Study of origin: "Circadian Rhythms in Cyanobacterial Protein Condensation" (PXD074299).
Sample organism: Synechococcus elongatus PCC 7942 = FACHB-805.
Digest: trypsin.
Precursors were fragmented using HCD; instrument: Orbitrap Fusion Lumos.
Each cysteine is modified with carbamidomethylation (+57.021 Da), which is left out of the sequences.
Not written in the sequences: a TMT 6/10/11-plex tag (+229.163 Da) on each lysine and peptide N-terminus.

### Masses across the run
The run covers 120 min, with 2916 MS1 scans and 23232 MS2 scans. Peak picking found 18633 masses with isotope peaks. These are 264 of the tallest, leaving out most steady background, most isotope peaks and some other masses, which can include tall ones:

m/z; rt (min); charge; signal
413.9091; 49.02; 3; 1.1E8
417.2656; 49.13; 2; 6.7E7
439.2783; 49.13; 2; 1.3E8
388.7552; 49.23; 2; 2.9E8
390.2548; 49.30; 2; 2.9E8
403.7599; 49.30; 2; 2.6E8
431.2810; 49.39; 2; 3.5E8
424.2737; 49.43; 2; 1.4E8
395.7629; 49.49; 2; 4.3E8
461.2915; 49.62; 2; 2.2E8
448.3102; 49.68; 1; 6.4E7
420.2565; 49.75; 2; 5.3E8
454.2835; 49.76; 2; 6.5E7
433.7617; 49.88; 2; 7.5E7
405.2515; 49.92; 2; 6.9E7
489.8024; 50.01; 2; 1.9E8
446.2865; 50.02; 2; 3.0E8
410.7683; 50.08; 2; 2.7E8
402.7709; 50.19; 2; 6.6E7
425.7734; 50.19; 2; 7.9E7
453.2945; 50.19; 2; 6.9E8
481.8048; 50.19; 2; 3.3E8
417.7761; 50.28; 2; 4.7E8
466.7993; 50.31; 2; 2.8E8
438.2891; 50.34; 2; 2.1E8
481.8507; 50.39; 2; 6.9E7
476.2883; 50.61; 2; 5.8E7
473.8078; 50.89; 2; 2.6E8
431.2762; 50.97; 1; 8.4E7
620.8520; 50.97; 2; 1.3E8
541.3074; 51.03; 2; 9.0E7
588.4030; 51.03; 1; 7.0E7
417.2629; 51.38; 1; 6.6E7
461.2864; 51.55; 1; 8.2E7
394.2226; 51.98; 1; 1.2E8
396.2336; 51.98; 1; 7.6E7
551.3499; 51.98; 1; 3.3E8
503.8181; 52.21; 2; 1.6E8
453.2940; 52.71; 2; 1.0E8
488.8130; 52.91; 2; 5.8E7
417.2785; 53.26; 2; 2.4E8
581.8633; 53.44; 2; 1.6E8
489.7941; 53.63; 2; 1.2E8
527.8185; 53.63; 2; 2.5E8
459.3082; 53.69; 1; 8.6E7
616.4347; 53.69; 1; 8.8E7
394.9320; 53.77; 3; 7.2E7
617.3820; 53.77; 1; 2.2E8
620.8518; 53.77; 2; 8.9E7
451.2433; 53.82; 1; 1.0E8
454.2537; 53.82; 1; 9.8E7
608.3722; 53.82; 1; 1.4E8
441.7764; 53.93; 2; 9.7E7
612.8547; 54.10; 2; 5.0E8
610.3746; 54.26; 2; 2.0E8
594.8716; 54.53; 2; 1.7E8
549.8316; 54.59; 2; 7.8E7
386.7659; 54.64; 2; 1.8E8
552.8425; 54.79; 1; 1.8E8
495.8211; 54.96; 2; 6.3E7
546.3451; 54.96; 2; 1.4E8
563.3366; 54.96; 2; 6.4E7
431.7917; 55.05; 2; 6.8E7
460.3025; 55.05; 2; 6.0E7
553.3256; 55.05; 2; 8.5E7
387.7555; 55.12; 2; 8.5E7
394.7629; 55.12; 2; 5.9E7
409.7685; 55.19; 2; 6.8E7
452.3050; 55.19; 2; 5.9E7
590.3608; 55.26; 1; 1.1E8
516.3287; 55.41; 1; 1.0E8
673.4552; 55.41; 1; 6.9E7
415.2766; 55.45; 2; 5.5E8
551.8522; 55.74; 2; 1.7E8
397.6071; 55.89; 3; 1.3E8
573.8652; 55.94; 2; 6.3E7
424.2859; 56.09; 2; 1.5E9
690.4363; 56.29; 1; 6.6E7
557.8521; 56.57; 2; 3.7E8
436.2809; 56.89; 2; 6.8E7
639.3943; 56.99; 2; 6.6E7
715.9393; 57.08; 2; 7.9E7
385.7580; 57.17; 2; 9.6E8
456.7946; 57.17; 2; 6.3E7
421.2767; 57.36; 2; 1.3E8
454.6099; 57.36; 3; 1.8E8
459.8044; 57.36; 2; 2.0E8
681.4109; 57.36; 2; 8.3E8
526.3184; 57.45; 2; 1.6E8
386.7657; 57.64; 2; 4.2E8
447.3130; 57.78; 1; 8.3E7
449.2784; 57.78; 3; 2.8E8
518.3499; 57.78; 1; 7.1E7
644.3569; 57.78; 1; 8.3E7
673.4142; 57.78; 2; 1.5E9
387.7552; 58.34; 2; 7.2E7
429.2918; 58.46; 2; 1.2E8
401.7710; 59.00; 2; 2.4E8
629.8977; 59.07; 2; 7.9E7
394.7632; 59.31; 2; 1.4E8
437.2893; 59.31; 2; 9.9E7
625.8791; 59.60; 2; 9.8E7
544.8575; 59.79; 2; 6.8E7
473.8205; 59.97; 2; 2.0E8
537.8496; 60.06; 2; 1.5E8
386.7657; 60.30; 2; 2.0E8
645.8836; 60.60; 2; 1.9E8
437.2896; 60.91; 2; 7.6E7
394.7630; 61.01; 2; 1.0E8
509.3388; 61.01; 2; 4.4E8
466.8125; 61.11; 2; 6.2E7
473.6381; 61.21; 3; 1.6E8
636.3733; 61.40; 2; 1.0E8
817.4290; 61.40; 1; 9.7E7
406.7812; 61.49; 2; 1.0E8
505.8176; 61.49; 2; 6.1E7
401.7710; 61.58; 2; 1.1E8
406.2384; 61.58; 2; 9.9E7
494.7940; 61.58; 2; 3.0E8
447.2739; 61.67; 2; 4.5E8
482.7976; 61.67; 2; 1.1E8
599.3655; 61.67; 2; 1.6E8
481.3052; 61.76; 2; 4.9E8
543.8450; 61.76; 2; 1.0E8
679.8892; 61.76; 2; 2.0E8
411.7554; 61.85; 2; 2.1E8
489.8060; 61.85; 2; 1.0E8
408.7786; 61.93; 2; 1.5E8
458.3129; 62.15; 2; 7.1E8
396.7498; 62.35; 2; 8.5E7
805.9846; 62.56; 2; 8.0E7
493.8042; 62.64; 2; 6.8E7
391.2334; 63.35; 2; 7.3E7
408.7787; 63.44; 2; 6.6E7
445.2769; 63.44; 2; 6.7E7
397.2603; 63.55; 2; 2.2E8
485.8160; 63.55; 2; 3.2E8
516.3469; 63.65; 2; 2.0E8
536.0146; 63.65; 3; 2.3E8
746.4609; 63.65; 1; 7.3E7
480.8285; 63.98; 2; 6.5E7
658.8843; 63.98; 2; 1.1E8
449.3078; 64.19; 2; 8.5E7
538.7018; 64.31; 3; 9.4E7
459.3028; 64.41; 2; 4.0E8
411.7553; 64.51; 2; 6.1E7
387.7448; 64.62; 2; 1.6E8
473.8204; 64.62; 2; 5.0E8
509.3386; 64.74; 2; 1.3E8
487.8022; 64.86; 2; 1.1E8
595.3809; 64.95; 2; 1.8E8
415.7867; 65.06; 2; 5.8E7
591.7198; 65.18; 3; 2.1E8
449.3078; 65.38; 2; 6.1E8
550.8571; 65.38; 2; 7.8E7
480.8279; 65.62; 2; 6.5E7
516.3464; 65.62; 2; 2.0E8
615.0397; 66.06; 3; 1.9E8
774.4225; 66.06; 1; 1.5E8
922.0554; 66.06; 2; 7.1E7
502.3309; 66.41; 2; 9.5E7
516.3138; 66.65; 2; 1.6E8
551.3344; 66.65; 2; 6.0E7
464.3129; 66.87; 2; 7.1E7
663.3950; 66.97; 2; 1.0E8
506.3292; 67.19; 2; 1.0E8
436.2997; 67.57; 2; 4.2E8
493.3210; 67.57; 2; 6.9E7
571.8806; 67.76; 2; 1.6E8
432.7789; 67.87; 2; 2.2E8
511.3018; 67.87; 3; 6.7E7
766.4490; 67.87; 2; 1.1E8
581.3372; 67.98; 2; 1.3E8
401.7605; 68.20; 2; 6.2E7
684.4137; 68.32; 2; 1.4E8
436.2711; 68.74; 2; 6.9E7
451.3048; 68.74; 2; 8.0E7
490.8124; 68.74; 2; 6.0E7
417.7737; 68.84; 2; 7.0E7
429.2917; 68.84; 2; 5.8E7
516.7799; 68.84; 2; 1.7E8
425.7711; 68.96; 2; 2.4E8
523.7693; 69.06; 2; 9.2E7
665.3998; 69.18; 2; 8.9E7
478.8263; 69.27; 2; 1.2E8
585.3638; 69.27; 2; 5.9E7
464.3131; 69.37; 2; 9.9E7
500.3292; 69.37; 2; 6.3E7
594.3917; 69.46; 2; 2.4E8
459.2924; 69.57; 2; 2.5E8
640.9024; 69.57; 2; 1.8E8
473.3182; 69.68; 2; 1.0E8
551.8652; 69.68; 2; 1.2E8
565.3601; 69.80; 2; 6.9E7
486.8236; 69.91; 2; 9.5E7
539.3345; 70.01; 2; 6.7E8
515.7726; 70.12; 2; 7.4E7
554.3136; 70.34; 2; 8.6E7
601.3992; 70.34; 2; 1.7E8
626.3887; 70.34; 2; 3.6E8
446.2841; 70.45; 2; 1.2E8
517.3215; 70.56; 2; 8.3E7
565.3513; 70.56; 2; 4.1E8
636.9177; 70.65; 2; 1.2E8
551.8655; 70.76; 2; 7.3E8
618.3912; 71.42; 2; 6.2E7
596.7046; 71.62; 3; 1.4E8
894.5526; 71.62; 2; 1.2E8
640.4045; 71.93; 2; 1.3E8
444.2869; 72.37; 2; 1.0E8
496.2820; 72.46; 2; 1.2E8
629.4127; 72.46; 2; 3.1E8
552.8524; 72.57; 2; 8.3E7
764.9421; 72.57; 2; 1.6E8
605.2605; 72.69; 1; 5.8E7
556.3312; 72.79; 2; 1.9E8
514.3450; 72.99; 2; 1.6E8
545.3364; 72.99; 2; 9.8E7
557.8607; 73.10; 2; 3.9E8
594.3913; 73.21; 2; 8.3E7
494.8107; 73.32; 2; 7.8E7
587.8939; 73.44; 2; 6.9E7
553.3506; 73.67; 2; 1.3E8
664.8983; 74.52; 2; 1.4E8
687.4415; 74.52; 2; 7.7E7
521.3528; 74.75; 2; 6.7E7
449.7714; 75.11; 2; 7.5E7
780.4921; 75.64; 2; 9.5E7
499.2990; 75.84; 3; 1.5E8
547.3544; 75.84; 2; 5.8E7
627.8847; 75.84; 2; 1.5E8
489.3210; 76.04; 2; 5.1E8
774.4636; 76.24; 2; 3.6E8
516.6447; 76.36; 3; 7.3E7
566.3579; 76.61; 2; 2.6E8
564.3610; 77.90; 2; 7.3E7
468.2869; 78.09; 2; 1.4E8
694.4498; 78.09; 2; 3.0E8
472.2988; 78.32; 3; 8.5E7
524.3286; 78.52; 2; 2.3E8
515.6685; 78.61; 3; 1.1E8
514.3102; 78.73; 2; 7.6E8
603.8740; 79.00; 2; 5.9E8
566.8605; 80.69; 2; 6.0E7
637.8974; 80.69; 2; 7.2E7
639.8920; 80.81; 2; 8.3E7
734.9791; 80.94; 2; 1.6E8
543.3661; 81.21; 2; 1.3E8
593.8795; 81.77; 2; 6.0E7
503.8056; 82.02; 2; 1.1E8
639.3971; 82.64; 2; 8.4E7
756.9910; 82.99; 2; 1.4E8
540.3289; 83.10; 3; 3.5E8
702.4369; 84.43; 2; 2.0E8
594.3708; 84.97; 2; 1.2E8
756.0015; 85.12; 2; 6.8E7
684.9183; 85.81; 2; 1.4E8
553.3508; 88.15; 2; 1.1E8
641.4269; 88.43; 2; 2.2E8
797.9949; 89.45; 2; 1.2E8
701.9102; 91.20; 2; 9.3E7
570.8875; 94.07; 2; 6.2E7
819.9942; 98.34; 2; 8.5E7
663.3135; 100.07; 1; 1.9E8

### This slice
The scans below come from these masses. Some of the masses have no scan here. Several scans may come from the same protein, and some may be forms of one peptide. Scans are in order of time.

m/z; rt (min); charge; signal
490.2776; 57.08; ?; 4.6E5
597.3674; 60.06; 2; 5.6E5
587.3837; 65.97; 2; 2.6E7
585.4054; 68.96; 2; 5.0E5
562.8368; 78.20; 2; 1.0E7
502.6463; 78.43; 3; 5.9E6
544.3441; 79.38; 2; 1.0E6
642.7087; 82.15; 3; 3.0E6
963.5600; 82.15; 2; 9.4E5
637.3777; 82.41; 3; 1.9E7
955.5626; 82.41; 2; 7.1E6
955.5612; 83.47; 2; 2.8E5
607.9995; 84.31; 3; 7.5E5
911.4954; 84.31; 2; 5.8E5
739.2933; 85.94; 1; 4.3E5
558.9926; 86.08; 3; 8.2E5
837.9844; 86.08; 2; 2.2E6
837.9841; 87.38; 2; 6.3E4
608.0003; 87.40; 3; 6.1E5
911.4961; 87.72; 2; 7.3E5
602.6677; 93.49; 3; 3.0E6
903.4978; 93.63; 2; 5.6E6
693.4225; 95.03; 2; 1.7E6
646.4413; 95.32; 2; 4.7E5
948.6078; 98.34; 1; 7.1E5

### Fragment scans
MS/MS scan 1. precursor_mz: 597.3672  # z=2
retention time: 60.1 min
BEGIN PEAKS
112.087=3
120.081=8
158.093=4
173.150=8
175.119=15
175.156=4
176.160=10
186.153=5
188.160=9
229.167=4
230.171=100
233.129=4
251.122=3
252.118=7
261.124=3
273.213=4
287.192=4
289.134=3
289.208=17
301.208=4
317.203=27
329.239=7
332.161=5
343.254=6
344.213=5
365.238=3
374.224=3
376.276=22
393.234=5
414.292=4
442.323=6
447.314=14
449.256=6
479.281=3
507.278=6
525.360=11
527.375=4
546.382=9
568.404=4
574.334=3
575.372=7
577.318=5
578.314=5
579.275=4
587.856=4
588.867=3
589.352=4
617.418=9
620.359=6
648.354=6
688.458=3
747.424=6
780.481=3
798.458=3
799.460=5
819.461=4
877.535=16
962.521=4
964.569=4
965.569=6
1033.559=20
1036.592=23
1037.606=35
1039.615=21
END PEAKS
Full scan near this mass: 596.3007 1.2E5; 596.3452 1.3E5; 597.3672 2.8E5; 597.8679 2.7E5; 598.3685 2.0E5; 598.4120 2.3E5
Peak identities:
y1 +K 376.276
y2 +A 447.314
y3 +V 546.382
y4 +A 617.418
y5 +Y 780.481
y6 +P 877.535
b1 +S 317.203
b3 +PY 577.318
b4 +A 648.354
b5 +V 747.424
a1 289.208
a4 620.359
int. PYA 332.161
intact tag 230.171
Putative peptide: SPYAVAK
How sure: firm, 99%
Could also be: none found

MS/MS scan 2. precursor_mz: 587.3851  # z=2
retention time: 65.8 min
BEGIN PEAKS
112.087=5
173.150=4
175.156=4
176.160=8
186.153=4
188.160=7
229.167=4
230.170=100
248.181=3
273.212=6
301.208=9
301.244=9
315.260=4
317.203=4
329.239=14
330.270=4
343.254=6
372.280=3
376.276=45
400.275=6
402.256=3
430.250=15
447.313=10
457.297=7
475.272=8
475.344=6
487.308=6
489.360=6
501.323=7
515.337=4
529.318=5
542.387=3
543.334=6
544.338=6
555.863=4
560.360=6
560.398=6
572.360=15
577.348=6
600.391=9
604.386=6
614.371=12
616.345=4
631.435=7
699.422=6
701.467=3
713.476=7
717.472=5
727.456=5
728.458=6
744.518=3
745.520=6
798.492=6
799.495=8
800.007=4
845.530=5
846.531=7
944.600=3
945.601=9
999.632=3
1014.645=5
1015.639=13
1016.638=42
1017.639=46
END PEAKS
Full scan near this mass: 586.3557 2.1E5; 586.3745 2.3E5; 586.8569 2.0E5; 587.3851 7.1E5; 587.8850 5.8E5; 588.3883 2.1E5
Peak identities:
y1 +K 376.276
y2 +A 447.313
y3 +I 560.398
y4 +A 631.435
y5 +L 744.518
b1 +A 301.208
b2 +E 430.250
b3 +L 543.334
b4 +A 614.371
b5 +I 727.456
b6 +A 798.492
y3-H2O 542.387
a1 273.212
a2 402.256
a3 515.337
intact tag 230.170
Putative peptide: AELAIAK
How sure: firm, 99%
Could also be: none found

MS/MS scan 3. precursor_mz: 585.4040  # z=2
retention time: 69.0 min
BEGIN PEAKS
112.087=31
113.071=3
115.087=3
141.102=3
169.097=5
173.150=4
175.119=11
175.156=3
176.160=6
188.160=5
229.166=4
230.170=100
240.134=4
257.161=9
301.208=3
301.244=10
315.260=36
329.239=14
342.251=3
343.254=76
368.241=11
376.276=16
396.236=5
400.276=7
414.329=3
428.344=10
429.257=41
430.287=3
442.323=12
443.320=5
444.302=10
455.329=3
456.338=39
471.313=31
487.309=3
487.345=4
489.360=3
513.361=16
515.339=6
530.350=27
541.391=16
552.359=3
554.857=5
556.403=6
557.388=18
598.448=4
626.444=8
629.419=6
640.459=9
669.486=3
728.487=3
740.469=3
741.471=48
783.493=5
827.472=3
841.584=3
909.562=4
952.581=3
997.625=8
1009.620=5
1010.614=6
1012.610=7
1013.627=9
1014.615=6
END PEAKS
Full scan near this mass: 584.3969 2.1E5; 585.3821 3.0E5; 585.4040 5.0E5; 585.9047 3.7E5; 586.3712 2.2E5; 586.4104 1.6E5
Peak identities:
y1 +K 376.276
y3 +PG 530.350
y4 +V 629.419
y5 +V 728.487
b1 +V 329.239
b2 +I 442.323
b3 +V 541.391
b4 +V 640.459
a1 301.244
a2 414.329
intact tag 230.170
b2 13C 443.320
Putative peptide: VIVVPGK
How sure: firm, 99%
Could also be: none found

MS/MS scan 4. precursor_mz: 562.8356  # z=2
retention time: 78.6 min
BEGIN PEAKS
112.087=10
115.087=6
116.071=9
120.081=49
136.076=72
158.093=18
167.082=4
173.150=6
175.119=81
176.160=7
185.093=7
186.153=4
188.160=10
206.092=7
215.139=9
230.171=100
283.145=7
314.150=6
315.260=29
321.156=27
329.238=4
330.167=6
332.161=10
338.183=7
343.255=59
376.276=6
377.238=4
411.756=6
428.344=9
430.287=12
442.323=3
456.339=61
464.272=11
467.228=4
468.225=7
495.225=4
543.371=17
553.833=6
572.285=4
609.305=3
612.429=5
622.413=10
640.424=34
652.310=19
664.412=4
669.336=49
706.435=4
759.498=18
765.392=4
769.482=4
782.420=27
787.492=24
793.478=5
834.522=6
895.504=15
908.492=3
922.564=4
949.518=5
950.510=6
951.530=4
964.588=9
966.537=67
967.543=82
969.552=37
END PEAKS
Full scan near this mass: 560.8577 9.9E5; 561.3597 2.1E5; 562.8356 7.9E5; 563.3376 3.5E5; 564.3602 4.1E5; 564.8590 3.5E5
Peak identities:
y1 +R 175.119
y2 +Y 338.183
y4 +SF 572.285
y5 +P 669.336
y6 +L 782.420
b1 +L 343.255
b2 +L 456.339
b4 +PS 640.424
b5 +F 787.492
y1-NH3 158.093
y2-NH3 321.156
y3-NH3 468.225
y5-NH3 652.310
y6-NH3 765.392
b4-H2O 622.413
b5-H2O 769.482
a1 315.260
a2 428.344
a4 612.429
a5 759.498
p-H2O++ 553.833
int. PS-H2O 167.082
int. PS 185.093
int. PSF-H2O 314.150
int. PSF 332.161
int. PSFY 495.225
Imm-R-NH3 112.087
Imm-F 120.081
Imm-Y 136.076
intact tag 230.171
Putative peptide: LLPSFYR
How sure: firm, 99%
Could also be: none found

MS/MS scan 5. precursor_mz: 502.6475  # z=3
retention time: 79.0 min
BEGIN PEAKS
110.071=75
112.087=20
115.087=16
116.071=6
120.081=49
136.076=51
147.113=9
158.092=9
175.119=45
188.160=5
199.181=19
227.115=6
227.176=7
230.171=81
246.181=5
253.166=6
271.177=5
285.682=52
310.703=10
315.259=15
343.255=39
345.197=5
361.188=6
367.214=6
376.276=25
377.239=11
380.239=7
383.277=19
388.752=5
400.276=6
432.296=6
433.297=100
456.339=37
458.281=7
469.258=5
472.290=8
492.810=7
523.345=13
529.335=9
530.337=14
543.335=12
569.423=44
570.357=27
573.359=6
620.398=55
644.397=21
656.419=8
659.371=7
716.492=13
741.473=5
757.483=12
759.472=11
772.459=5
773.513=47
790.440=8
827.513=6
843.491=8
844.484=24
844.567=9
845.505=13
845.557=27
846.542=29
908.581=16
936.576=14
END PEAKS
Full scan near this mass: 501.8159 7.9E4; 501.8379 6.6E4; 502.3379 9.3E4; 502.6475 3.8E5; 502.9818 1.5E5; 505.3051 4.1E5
Peak identities:
y1 +K 376.276
y2 +G 433.297
y3 +H 570.357
y3++ 285.682
y4++ +Y 367.214
y5 +G 790.440
y6++ +F 469.258
b1 +I 343.255
b2 +L 456.339
b3 +L 569.423
b4 +F 716.492
b5 +G 773.513
b6 +Y 936.576
a1 315.259
a6 908.581
int. LL-CO 199.181
int. LL 227.176
Imm-H 110.071
Imm-F 120.081
Imm-Y 136.076
intact tag 230.171
Putative peptide: ILLFGYHGK
How sure: firm, 99%
Could also be: none found

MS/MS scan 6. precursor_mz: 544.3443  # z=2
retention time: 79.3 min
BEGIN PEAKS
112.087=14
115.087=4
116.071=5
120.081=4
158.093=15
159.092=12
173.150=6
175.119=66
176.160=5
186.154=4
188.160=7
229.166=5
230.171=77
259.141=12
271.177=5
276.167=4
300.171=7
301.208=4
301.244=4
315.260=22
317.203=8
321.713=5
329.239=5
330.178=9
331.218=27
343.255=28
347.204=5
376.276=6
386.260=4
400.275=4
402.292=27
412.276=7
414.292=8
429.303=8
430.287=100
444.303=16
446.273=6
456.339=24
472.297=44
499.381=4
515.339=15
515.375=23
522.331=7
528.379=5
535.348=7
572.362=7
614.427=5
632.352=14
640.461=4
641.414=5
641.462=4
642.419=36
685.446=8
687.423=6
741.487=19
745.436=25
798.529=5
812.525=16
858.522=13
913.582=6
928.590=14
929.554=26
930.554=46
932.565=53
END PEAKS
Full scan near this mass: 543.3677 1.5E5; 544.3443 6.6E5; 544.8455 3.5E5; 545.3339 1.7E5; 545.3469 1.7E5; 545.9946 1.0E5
Peak identities:
y1 +R 175.119
y2 +T 276.167
y3 +A 347.204
y4 +V 446.273
y5 +W 632.352
y6 +L 745.436
b1 +L 343.255
b2 +L 456.339
b3 +W 642.419
b4 +V 741.487
b5 +A 812.525
y1-NH3 158.093
y2-NH3 259.141
y3-NH3 330.178
a1 315.260
a3 614.427
Imm-R-NH3 112.087
Imm-W 159.092
intact tag 230.171
Putative peptide: LLWVATR
How sure: firm, 99%
Could also be: none found

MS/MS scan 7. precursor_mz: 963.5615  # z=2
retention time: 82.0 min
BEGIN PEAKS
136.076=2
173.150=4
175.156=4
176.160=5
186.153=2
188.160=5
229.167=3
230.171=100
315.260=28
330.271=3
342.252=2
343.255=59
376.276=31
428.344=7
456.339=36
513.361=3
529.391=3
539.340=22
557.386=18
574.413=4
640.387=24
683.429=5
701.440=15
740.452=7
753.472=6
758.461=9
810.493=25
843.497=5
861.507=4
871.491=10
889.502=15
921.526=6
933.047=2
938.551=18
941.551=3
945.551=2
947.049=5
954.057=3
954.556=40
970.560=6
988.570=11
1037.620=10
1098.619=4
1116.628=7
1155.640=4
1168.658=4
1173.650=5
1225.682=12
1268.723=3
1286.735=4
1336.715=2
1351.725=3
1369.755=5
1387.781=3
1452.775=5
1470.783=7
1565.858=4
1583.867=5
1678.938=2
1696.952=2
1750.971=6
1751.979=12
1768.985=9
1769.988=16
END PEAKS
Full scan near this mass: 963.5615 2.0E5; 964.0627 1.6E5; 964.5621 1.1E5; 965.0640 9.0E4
Peak identities:
y1 +K 376.276
y2 +Y 539.340
y3 +T 640.387
y4 +L 753.472
y5 +G 810.493
y6 +Q 938.551
y7 +V 1037.620
y11 1470.783
y12 +L 1583.867
b1 +L 343.255
b2 +L 456.339
b3 +T 557.386
b6 +QGM[Oxidation] 889.502
b7 +V 988.570
b8 +Q 1116.628
b9 +G 1173.650
b10 +L 1286.735
b11 +T 1387.781
y6-NH3 921.526
y10-H2O 1351.725
y11-H2O 1452.775
y12-H2O 1565.858
b6-H2O 871.491
b7-H2O 970.560
b8-H2O 1098.619
b9-H2O 1155.640
b10-H2O 1268.723
a1 315.260
a2 428.344
a3 529.391
a6 861.507
p-H2O++ 954.556
Imm-Y 136.076
intact tag 230.171
Putative peptide: LLTQGM[Oxidation]VQGLTYK
How sure: firm, 99%
Could also be: none found

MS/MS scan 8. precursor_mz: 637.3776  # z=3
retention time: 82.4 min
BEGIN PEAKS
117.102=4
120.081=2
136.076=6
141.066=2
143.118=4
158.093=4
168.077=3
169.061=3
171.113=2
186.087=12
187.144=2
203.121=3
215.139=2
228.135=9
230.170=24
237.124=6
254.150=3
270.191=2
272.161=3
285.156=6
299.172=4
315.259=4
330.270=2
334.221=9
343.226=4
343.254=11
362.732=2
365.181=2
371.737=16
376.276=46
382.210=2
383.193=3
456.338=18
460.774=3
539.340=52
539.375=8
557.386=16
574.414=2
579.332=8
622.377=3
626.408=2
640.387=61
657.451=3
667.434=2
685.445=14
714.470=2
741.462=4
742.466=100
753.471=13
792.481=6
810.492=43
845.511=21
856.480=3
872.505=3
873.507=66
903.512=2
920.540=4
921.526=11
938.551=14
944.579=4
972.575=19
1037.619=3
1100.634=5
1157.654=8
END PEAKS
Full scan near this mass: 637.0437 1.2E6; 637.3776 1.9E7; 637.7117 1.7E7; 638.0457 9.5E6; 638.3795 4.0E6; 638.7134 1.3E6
Against scan 7, this peptide measures about 16.00 Da lighter. Recurring here: that scan's b3, y1, y2, y3, y4, y5, y6 and y7. Shifted by that mass: scan 7's b6 to 873.507, b7 to 972.575, b8 to 1100.634, b9 to 1157.654.
Peak identities:
y1 +K 376.276
y2 +Y 539.340
y3 +T 640.387
y4 +L 753.471
y5 +G 810.492
y6 +Q 938.551
y7 +V 1037.619
b1 +L 343.254
b2 +L 456.338
b3 +T 557.386
b4 +Q 685.445
b5 +G 742.466
b6 +M 873.507
b7 +V 972.575
b8 +Q 1100.634
b9 +G 1157.654
y3-H2O 622.377
y5-H2O 792.481
y6-H2O 920.540
y6-NH3 921.526
y6-H2O++ 460.774
b3-H2O 539.375
b4-H2O 667.434
b6-NH3 856.480
a1 315.259
a4 657.451
a5 714.470
a6 845.511
a7 944.579
int. GL-CO 143.118
int. QG-CO 158.093
int. GL 171.113
int. QG 186.087
int. LT-CO 187.144
int. LT 215.139
int. VQ 228.135
int. GLT-H2O 254.150
int. GLT 272.161
int. VQG 285.156
int. QGL 299.172
Imm-Y 136.076
intact tag 230.170
Putative peptide: LLTQGMVQGLTYK
How sure: firm, 99%
Could also be: none found

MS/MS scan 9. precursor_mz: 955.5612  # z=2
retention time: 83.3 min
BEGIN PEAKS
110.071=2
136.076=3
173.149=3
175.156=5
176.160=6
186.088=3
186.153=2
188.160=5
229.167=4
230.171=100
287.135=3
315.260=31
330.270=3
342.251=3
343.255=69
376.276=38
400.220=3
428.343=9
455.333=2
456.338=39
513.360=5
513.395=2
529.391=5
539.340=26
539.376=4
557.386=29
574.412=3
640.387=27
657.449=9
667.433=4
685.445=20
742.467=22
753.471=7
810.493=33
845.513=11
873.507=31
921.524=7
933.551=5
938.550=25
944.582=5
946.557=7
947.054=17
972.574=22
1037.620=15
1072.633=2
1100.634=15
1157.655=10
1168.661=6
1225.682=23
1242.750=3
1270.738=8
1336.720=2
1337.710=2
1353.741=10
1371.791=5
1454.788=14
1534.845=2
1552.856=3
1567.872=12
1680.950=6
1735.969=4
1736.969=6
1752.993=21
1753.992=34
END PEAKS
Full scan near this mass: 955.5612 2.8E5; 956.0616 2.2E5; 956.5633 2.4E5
The same neutral mass as scan 8, at another charge. The peaks in common include scan 8's b9, y1, y2, y3, y4, y5, y6 and y7.
Peak identities:
y1 +K 376.276
y2 +Y 539.340
y3 +T 640.387
y4 +L 753.471
y5 +G 810.493
y6 +Q 938.550
y7 +V 1037.620
y8 +M 1168.661
y9 +G 1225.682
y10 +Q 1353.741
y11 +T 1454.788
y12 +L 1567.872
b1 +L 343.255
b2 +L 456.338
b3 +T 557.386
b4 +Q 685.445
b5 +G 742.467
b6 +M 873.507
b7 +V 972.574
b8 +Q 1100.634
b9 +G 1157.655
b10 +L 1270.738
b11 +T 1371.791
b12 +Y 1534.845
y6-NH3 921.524
y10-NH3 1336.720
b3-H2O 539.376
b4-H2O 667.433
a1 315.260
a2 428.343
a3 529.391
a4 657.449
a6 845.513
a7 944.582
a8 1072.633
a10 1242.750
p-H2O++ 946.557
p-NH3++ 947.054
int. QG 186.088
int. TQG 287.135
int. LTQG 400.220
Imm-Y 136.076
intact tag 230.171
y10-NH3 13C 1337.710
Putative peptide: LLTQGMVQGLTYK
How sure: firm, 99%
Could also be: none found

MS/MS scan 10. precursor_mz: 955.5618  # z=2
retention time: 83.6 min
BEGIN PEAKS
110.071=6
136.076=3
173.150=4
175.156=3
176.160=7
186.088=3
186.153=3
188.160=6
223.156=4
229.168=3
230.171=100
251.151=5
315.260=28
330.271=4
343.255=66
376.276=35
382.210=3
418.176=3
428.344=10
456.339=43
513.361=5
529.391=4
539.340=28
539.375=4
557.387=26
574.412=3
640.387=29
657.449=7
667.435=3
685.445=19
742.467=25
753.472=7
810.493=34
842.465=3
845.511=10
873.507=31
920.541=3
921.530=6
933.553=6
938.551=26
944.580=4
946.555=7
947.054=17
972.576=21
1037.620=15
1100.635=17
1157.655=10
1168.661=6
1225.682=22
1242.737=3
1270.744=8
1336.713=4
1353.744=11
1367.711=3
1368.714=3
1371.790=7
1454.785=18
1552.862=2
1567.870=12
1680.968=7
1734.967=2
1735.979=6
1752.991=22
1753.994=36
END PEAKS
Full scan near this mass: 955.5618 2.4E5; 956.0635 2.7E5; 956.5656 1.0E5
The same precursor as scan 9 and at about the same time. Shared peaks include scan 9's y5, y6, y7, y8, y9, y10, y11 and y12.
Peak identities:
y1 +K 376.276
y2 +Y 539.340
y3 +T 640.387
y4 +L 753.472
y5 +G 810.493
y6 +Q 938.551
y7 +V 1037.620
y8 +M 1168.661
y9 +G 1225.682
y10 +Q 1353.744
y11 +T 1454.785
y12 +L 1567.870
b1 +L 343.255
b2 +L 456.339
b3 +T 557.387
b4 +Q 685.445
b5 +G 742.467
b6 +M 873.507
b7 +V 972.576
b8 +Q 1100.635
b9 +G 1157.655
b10 +L 1270.744
b11 +T 1371.790
y6-H2O 920.541
y6-NH3 921.530
y10-NH3 1336.713
b3-H2O 539.375
b4-H2O 667.435
a1 315.260
a2 428.344
a3 529.391
a4 657.449
a6 845.511
a7 944.580
a10 1242.737
p-H2O++ 946.555
p-NH3++ 947.054
int. QG 186.088
int. TQGM 418.176
Imm-Y 136.076
intact tag 230.171
Putative peptide: LLTQGMVQGLTYK
How sure: firm, 99%
Could also be: none found

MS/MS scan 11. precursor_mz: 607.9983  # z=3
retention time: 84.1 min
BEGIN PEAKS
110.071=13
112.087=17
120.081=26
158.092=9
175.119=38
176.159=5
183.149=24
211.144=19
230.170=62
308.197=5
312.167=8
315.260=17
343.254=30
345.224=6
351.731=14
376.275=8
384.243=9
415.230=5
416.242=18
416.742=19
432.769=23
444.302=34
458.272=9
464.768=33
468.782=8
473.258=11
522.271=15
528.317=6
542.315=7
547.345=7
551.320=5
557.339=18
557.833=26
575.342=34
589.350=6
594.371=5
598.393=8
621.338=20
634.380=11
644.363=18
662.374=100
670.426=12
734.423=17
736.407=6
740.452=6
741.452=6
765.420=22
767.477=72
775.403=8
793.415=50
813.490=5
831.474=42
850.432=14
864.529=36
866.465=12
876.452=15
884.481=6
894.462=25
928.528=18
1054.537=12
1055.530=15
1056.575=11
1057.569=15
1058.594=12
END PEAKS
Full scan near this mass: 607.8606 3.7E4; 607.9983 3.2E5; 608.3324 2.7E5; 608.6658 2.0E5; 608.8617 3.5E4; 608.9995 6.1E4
Peak identities:
y1 +R 175.119
y4 +SM[Oxidation]L 522.271
y5 +V 621.338
y6 +L 734.423
y7 +P 831.474
y7++ 416.242
y8 +P 928.528
y8++ 464.768
b1 +L 343.254
b2 +T 444.302
b3 +M 575.342
b4 +S 662.374
b5 +M 793.415
b6 +T 894.462
y1-NH3 158.092
y4-CH4SO 458.272
y5-CH4SO 557.339
y6-CH4SO 670.426
y7-CH4SO 767.477
y7-CH4SO++ 384.243
y8-CH4SO 864.529
y8-CH4SO++ 432.769
b4-H2O 644.363
b5-H2O 775.403
b6-H2O 876.452
a1 315.260
a3 547.345
a4 634.380
a5 765.420
a6 866.465
int. PL-CO 183.149
int. PL 211.144
int. PPL 308.197
Imm-R-NH3 112.087
intact tag 230.170
y7++ 13C 416.742
Putative peptide: LTMSMTPPLVSM[Oxidation]LR
How sure: firm, 99%
Could also be: none found

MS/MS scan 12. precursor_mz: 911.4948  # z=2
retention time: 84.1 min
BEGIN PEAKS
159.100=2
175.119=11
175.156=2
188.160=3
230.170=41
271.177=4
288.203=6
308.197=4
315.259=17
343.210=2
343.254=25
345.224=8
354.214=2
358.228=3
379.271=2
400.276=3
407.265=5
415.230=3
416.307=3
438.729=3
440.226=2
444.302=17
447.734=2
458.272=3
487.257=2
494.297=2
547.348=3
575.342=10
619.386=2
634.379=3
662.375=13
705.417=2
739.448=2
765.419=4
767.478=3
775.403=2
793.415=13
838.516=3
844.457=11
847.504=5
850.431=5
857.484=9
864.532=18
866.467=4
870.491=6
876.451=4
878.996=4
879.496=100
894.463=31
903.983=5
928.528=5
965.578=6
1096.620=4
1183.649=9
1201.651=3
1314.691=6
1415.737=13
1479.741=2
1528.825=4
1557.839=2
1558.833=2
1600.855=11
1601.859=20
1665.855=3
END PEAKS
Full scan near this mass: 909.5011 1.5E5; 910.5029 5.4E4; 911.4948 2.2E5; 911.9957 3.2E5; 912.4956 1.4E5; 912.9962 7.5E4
Same neutral mass as scan 11, in a different charge state and at about the same time. The peaks in common include that scan's b1, b2, b3, b4, b5, b6, y1 and y8.
Peak identities:
y1 +R 175.119
y2 +L 288.203
y8 928.528
y13 1479.741
b1 +L 343.254
b2 +T 444.302
b3 +M 575.342
b4 +S 662.375
b5 +M 793.415
b6 +T 894.463
b9 +PPL 1201.651
y2-NH3 271.177
y4-CH4SO 458.272
y7-CH4SO 767.478
y8-CH4SO 864.532
y9-CH4SO 965.578
y10-CH4SO 1096.620
y12-CH4SO 1314.691
y13-CH4SO 1415.737
b5-H2O 775.403
b6-H2O 876.451
b9-H2O 1183.649
a1 315.259
a2 416.307
a3 547.348
a4 634.379
a5 765.419
a6 866.467
p-CH4SO++ 879.496
int. PPL 308.197
int. PPLV 407.265
int. PPLVS 494.297
intact tag 230.170
Putative peptide: LTMSMTPPLVSM[Oxidation]LR
How sure: firm, 99%
Could also be: none found

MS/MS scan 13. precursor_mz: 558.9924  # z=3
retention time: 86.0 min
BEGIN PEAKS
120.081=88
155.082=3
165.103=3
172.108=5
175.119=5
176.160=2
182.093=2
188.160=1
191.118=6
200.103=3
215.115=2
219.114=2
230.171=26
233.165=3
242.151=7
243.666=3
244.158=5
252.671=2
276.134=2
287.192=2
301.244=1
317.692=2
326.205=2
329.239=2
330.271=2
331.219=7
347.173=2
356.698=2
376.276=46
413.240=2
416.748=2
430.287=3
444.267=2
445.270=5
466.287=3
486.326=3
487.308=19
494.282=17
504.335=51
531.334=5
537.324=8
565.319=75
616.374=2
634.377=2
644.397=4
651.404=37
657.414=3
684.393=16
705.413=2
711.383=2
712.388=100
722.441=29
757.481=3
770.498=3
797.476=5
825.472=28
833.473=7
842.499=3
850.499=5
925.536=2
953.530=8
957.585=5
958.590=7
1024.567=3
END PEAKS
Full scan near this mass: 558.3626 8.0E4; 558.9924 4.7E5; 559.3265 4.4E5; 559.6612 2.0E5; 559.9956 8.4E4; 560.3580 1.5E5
Peak identities:
y1 +K 376.276
y2 +Q 504.335
y2++ 252.671
y3 +F 651.404
y3++ 326.205
y4 +A 722.441
y5 +Q 850.499
b1 +T 331.219
b2 +Y 494.282
b3 +A 565.319
b4 +F 712.388
b5 +L 825.472
b6 +Q 953.530
b7 +A 1024.567
y2-H2O 486.326
y2-NH3 487.308
y2-NH3++ 244.158
y3-NH3 634.377
y3-NH3++ 317.692
y4-NH3 705.413
y5-NH3 833.473
a2 466.287
a3 537.324
a4 684.393
a5 797.476
a6 925.536
int. QA-CO 172.108
int. AF-CO 191.118
int. QA 200.103
int. AF 219.114
int. LQ 242.151
int. FQ 276.134
int. QAF 347.173
Imm-F 120.081
intact tag 230.171
Putative peptide: TYAFLQAFQK
How sure: firm, 99%
Could also be: none found

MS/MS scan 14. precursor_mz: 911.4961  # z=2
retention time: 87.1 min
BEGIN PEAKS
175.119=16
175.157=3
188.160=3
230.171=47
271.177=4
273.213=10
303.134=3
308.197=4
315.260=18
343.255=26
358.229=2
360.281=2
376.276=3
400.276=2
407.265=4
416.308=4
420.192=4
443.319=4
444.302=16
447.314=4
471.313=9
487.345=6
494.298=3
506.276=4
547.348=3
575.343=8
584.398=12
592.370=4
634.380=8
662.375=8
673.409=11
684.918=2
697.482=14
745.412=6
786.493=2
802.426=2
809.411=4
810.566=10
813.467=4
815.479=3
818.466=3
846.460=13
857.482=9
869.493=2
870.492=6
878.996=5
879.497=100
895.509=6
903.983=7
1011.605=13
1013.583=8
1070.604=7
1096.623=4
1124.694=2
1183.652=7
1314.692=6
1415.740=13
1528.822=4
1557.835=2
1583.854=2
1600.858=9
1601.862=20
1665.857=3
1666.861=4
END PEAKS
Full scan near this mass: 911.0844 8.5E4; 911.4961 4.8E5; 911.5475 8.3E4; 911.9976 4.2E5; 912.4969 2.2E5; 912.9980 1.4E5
Same precursor as scan 12, but 3 min later. A modification may sit on another residue here, which would move the fragments between the two sites. The peaks in common include that scan's b1, b2, b3, b4 and y1.
Peak identities:
y1 +R 175.119
y4 +SML 506.276
y7 +PLV 815.479
y9 +TP 1013.583
b1 +L 343.255
b2 +T 444.302
b3 +M 575.343
b4 +S 662.375
b5 +M[Oxidation] 809.411
y2-NH3 271.177
y8-NH3 895.509
y10-CH4SO 1096.623
y11-CH4SO 1183.652
y12-CH4SO 1314.692
y13-CH4SO 1415.740
b5-CH4SO 745.412
b6-CH4SO 846.460
a1 315.260
a2 416.308
a3 547.348
a4 634.380
p-CH4SO++ 879.497
int. PPL 308.197
int. PPLV 407.265
int. PPLVS 494.298
intact tag 230.171
Putative peptide: LTMSM[Oxidation]TPPLVSMLR
How sure: firm, 99%
Could also be: none found
Another precursor seems to contribute: AGLILLPGALPEAK [z=2] - b2 358.229, y1 376.276, y2 447.314, b3 471.313, b4 584.398, y4 673.409, b5 697.482, y5 786.493, b6 810.566, y8 1011.605, y9 1124.694

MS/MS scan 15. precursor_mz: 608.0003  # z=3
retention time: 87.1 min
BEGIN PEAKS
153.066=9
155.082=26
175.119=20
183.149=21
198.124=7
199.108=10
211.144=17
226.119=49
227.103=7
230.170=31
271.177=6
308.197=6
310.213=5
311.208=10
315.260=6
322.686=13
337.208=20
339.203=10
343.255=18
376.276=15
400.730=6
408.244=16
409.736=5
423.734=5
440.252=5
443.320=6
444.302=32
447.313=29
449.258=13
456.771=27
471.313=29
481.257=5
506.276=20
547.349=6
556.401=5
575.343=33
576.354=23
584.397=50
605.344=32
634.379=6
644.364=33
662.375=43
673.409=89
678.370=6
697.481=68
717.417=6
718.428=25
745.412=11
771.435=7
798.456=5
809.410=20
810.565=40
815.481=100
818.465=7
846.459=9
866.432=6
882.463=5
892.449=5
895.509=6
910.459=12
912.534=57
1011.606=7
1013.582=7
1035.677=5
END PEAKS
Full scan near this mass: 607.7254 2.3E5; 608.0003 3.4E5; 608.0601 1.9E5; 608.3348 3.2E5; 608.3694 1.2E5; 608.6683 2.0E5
The same neutral mass as scan 14, at another charge and at about the same time. The peaks in common include that scan's b2, b3, b4, b5, y1, y4, y7 and y9.
Peak identities:
y1 +R 175.119
y4 +SML 506.276
y5 +V 605.344
y6 +L 718.428
y7 +P 815.481
y7++ 408.244
y8 +P 912.534
y8++ 456.771
y9 +T 1013.582
b1 +L 343.255
b2 +T 444.302
b3 +M 575.343
b4 +S 662.375
b5 +M[Oxidation] 809.410
b6 +T 910.459
y2-NH3 271.177
y7-NH3 798.456
y8-NH3 895.509
b4-H2O 644.364
b5-CH4SO 745.412
b6-CH4SO 846.459
b6-H2O 892.449
a1 315.260
a3 547.349
a4 634.379
a6 882.463
int. PL-CO 183.149
int. TP 199.108
int. PL 211.144
int. PPL 308.197
int. PLV 310.213
intact tag 230.170
b3 13C 576.354
Putative peptide: LTMSM[Oxidation]TPPLVSMLR
How sure: firm, 99%
Could also be: none found

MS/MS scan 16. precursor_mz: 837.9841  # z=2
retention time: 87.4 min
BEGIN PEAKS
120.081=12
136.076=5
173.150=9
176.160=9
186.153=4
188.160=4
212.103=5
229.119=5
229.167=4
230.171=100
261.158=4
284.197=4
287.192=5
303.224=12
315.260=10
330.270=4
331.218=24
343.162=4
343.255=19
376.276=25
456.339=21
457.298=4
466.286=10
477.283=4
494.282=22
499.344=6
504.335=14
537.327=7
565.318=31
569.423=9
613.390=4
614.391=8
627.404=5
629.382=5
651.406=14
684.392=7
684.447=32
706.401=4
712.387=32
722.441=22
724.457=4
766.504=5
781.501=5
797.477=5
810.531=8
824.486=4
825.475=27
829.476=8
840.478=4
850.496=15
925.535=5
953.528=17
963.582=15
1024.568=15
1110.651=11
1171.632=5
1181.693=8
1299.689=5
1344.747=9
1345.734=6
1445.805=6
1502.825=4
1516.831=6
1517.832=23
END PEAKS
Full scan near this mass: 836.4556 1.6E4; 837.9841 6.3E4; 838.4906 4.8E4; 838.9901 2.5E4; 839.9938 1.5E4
Same neutral mass as scan 13, in a different charge state. Recurring here: scan 13's b5, b6, b7, y1, y2, y3, y4 and y5.
Peak identities:
y1 +K 376.276
y2 +Q 504.335
y3 +F 651.406
y4 +A 722.441
y5 +Q 850.496
y6 +L 963.582
y7 +F 1110.651
y8 +A 1181.693
y9 +Y 1344.747
b1 +T 331.218
b2 +Y 494.282
b3 +A 565.318
b4 +F 712.387
b5 +L 825.475
b6 +Q 953.528
b7 +A 1024.568
b8 +F 1171.632
b9 +Q 1299.689
a1 303.224
a2 466.286
a3 537.327
a4 684.392
a5 797.477
a6 925.535
p-NH3++ 829.476
int. FL 261.158
Imm-F 120.081
Imm-Y 136.076
intact tag 230.171
y9 13C 1345.734
Putative peptide: TYAFLQAFQK
How sure: firm, 99%
Could also be: none found

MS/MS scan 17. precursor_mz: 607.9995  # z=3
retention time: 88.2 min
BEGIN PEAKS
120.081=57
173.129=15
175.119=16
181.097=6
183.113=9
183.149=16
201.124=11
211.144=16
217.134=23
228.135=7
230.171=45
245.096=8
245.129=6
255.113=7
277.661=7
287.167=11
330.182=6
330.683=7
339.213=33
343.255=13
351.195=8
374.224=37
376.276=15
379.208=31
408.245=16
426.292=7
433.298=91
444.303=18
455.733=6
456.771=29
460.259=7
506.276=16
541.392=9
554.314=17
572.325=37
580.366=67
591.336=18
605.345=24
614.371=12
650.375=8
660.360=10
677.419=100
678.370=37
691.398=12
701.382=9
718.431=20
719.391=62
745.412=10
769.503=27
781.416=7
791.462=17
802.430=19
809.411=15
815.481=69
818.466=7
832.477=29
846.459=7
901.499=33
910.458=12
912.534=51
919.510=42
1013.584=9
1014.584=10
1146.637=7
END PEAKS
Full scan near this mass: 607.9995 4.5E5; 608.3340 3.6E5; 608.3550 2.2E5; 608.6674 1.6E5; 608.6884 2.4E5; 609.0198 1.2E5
Same neutral mass as scan 14, in a different charge state. A modification may sit on another residue here, which would move the fragments between the two sites. Shared peaks include that scan's b1, b2, b5, y1, y4, y7 and y9.
Peak identities:
y1 +R 175.119
y4 +SML 506.276
y5 +V 605.345
y6 +L 718.431
y7 +P 815.481
y7++ 408.245
y8 +P 912.534
y8++ 456.771
y9 +T 1013.584
b1 +L 343.255
b2 +T 444.303
b3 +M[Oxidation] 591.336
b4 +S 678.370
b5 +M 809.411
b6 +T 910.458
y4-NH3++ 245.129
b2-H2O 426.292
b4-CH4SO 614.371
b4-H2O 660.360
b5-CH4SO 745.412
b6-CH4SO 846.459
a4 650.375
a5 781.416
intact tag 230.171
y9 13C 1014.584
Putative peptide: LTM[Oxidation]SMTPPLVSMLR
How sure: firm, 99%
Could also be: none found

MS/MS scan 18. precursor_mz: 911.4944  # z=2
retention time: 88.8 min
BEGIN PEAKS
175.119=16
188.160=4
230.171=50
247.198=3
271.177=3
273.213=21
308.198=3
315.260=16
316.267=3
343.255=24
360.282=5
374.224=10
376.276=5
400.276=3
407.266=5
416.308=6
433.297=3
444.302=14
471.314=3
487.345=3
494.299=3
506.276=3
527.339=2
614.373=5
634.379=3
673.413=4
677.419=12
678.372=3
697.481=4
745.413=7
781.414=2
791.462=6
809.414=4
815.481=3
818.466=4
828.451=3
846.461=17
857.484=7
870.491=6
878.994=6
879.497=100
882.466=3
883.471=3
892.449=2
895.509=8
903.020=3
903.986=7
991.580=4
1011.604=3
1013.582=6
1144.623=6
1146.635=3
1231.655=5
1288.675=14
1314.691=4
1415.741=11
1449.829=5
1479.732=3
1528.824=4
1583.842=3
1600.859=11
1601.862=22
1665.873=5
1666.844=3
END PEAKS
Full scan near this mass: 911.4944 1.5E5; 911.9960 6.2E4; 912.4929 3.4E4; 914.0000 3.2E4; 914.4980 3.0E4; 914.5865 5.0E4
Same precursor as scan 12, but 5 min later. A modification may sit on another residue here, which would move the fragments between the two sites. Shared peaks include that scan's b1, b2, y1 and y13.
Peak identities:
y1 +R 175.119
y4 +SML 506.276
y7 +PLV 815.481
y9 +TP 1013.582
y10 +M 1144.623
y11 +S 1231.655
y13 +TM[Oxidation] 1479.732
b1 +L 343.255
b2 +T 444.302
b4 +M[Oxidation]S 678.372
b5 +M 809.414
y2-NH3 271.177
y8-NH3 895.509
y12-CH4SO 1314.691
y13-CH4SO 1415.741
b3-CH4SO 527.339
b4-CH4SO 614.373
b5-CH4SO 745.413
b6-CH4SO 846.461
b6-H2O 892.449
a1 315.260
a2 416.308
a5 781.414
p-CH4SO++ 879.497
int. PPL 308.198
int. PPLV 407.266
int. PPLVS 494.299
intact tag 230.171
a1 13C 316.267
Putative peptide: LTM[Oxidation]SMTPPLVSMLR
How sure: firm, 99%
Could also be: none found

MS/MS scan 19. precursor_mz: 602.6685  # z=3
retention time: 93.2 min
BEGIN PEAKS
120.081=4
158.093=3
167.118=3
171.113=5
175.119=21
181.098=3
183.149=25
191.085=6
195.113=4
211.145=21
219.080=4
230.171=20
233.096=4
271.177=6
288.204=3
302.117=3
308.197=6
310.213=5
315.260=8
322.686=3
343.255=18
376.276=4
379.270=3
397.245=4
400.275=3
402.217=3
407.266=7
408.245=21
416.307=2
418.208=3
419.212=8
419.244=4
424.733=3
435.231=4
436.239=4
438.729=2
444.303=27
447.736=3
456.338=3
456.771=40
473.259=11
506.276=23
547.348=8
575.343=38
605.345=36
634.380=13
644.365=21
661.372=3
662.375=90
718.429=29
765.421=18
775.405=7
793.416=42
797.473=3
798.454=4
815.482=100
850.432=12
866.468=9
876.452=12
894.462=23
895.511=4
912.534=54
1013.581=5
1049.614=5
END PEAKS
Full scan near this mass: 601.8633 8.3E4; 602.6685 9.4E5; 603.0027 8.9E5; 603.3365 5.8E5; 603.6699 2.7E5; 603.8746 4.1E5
Compared with scan 11, this peptide measures about 15.99 Da lighter. Shared peaks include that scan's b1, b2, b3, b4, b5, b6 and y1. Shifted by that mass, divided by the ion's charge: scan 11's y4 to 506.276, y5 to 605.345, y6 to 718.429, y7 to 815.482, y7++ to 408.245.
Peak identities:
y1 +R 175.119
y2 +L 288.204
y3 +M 419.244
y4 +S 506.276
y5 +V 605.345
y6 +L 718.429
y7 +P 815.482
y7++ 408.245
y8 +P 912.534
y8++ 456.771
y9 +T 1013.581
b1 +L 343.255
b2 +T 444.303
b3 +M 575.343
b4 +S 662.375
b5 +M 793.416
b6 +T 894.462
y1-NH3 158.093
y2-NH3 271.177
y3-NH3 402.217
y7-H2O 797.473
y7-NH3 798.454
y8-NH3 895.511
b4-H2O 644.365
b5-H2O 775.405
b6-H2O 876.452
a1 315.260
a2 416.307
a3 547.348
a4 634.380
a5 765.421
a6 866.468
int. PP-CO 167.118
int. PL-CO 183.149
int. MS-CO 191.085
int. PP 195.113
int. PL 211.145
int. MS 219.080
int. TM 233.096
int. PPL 308.197
int. PLV 310.213
int. PLVS 397.245
int. PPLV 407.266
intact tag 230.171
Putative peptide: LTMSMTPPLVSMLR
How sure: firm, 99%
Could also be: none found

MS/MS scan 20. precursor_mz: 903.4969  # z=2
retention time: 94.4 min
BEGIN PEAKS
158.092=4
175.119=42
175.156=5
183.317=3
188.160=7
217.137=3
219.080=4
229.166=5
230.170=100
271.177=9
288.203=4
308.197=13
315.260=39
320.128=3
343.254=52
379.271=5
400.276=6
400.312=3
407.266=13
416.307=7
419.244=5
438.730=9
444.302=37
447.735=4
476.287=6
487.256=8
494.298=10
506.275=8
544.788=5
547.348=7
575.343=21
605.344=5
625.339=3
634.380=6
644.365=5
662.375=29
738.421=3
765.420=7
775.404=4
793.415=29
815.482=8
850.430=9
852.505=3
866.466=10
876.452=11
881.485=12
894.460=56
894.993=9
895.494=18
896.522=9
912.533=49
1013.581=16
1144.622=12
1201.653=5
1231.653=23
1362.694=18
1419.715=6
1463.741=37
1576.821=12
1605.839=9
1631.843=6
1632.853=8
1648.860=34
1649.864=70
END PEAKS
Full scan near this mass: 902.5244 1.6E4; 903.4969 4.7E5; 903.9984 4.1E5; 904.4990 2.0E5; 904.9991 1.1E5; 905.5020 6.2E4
Same neutral mass as scan 19, at another charge. Recurring here: scan 19's y1, y2, y3, y4, y5, y7, y8 and y9.
Peak identities:
y1 +R 175.119
y2 +L 288.203
y3 +M 419.244
y4 +S 506.275
y5 +V 605.344
y7 +PL 815.482
y8 +P 912.533
y9 +T 1013.581
y10 +M 1144.622
y11 +S 1231.653
y12 +M 1362.694
y13 +T 1463.741
b1 +L 343.254
b2 +T 444.302
b3 +M 575.343
b4 +S 662.375
b5 +M 793.415
b6 +T 894.460
b9 +PPL 1201.653
y1-NH3 158.092
y2-NH3 271.177
b4-H2O 644.365
b5-H2O 775.404
b6-H2O 876.452
a1 315.260
a2 416.307
a3 547.348
a4 634.380
a5 765.420
a6 866.466
p-NH3++ 894.993
int. MS 219.080
int. PPL 308.197
int. TMS 320.128
int. PPLV 407.266
int. PPLVS 494.298
int. PPLVSM 625.339
intact tag 230.170
p-NH3++ 13C 895.494
Putative peptide: LTMSMTPPLVSMLR
How sure: firm, 99%
Could also be: none found

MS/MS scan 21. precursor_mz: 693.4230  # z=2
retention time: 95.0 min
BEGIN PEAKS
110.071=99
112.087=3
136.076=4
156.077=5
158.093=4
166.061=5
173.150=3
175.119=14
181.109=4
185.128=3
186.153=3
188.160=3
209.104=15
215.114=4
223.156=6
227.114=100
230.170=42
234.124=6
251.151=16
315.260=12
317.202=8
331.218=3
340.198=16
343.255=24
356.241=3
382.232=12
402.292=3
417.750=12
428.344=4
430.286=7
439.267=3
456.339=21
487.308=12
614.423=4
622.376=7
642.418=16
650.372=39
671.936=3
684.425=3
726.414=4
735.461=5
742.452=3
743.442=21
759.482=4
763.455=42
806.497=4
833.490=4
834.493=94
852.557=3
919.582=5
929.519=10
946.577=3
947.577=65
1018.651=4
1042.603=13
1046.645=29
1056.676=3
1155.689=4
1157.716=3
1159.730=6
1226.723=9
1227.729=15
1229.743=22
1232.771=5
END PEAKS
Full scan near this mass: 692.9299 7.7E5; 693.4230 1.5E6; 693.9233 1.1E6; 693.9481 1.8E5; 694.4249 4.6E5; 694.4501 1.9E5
Peak identities:
y2 +HA 227.114
y3 +L 340.198
y4 +V 439.267
b1 +S 317.202
b2 +L 430.286
b3 +G 487.308
b4 +Y 650.372
b5 +L 763.455
b6 +A 834.493
b7 +L 947.577
b8 +V 1046.645
b9 +L 1159.730
y2-H2O 209.104
a2 402.292
a4 622.376
a5 735.461
a6 806.497
a7 919.582
a8 1018.651
int. LA 185.128
int. LH-CO 223.156
int. LH 251.151
Imm-H 110.071
Imm-Y 136.076
intact tag 230.170
Putative peptide: SLGYLALVLHA
How sure: firm, 99%
Could also be: none found

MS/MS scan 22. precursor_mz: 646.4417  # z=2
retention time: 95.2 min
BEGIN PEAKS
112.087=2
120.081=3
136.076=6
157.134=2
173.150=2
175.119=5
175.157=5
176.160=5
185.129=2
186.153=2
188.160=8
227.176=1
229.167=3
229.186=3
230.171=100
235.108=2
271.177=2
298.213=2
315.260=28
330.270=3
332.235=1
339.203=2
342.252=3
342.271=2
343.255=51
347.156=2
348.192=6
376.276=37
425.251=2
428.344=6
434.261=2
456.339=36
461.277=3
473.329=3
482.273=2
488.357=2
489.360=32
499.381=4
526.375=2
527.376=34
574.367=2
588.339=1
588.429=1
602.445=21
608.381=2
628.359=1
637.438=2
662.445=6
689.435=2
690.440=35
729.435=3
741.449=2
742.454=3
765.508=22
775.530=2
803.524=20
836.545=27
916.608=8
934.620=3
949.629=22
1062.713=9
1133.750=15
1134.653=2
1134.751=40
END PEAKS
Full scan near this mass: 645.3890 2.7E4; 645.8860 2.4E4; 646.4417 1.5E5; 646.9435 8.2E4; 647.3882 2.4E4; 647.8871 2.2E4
Peak identities:
y1 +K 376.276
y2 +L 489.360
y3 +I 602.445
y4 +Y 765.508
y5 +A 836.545
y6 +L 949.629
b1 +L 343.255
b2 +L 456.339
b3 +A 527.376
b4 +Y 690.440
b5 +I 803.524
b6 +L 916.608
a1 315.260
a2 428.344
a3 499.381
a4 662.445
a5 775.530
p-H2O++ 637.438
int. LA-CO 157.134
int. LA 185.129
int. IL 227.176
int. AY 235.108
int. LAY 348.192
int. LAYI 461.277
Imm-Y 136.076
intact tag 230.171
Putative peptide: LLAYILK
How sure: firm, 99%
Could also be: none found

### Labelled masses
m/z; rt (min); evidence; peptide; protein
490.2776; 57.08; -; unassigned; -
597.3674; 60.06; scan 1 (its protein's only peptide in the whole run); SPYAVAK; gmd (rests on one peptide)
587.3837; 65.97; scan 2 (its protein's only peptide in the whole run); AELAIAK; alaS (rests on one peptide)
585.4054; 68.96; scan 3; VIVVPGK; leuS
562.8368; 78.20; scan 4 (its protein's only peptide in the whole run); LLPSFYR; Permease (Q31QW9) (rests on one peptide)
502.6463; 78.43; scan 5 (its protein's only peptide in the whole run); ILLFGYHGK; cbiD (rests on one peptide)
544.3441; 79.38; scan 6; LLWVATR; Glycosyltransferase family 28 N-terminal domain-containing protein (Q31LK5)
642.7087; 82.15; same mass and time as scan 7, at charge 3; LLTQGM[Oxidation]VQGLTYK; leuS
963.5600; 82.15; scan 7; LLTQGM[Oxidation]VQGLTYK; leuS
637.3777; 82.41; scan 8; LLTQGMVQGLTYK; leuS
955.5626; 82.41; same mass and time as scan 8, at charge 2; LLTQGMVQGLTYK; leuS
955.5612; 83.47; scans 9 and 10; LLTQGMVQGLTYK; leuS
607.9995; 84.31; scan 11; LTMSMTPPLVSM[Oxidation]LR; Uncharacterized protein (Q31M00)
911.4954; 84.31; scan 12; LTMSMTPPLVSM[Oxidation]LR; Uncharacterized protein (Q31M00)
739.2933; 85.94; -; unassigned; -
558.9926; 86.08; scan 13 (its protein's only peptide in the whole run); TYAFLQAFQK; DUF3887 domain-containing protein (Q31QP4) (rests on one peptide)
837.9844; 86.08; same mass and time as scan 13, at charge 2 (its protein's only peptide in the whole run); TYAFLQAFQK; DUF3887 domain-containing protein (Q31QP4) (rests on one peptide)
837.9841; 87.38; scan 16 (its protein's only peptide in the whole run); TYAFLQAFQK; DUF3887 domain-containing protein (Q31QP4) (rests on one peptide)
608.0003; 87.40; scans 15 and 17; LTM[Oxidation]SMTPPLVSMLR; Uncharacterized protein (Q31M00)
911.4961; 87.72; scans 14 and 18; LTM[Oxidation]SMTPPLVSMLR; Uncharacterized protein (Q31M00)
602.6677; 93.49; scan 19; LTMSMTPPLVSMLR; Uncharacterized protein (Q31M00)
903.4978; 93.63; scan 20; LTMSMTPPLVSMLR; Uncharacterized protein (Q31M00)
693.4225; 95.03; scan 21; SLGYLALVLHA; Uncharacterized protein (Q31M00)
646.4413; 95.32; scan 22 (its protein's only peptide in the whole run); LLAYILK; rpsO (rests on one peptide)
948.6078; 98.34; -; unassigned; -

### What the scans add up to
- Scans 3, 7, 8, 9 and 10: 2 peptides of Leucine--tRNA ligase (leuS, Q31LW9). These scans cover residues 583-595 and 850-856 of its 865 residues.
- Scans 11, 12, 14, 15, 17, 18, 19, 20 and 21: 2 peptides of Uncharacterized protein (Synpcc7942_1889, Q31M00). These scans cover residues 2-12 and 58-71 of its 531 residues.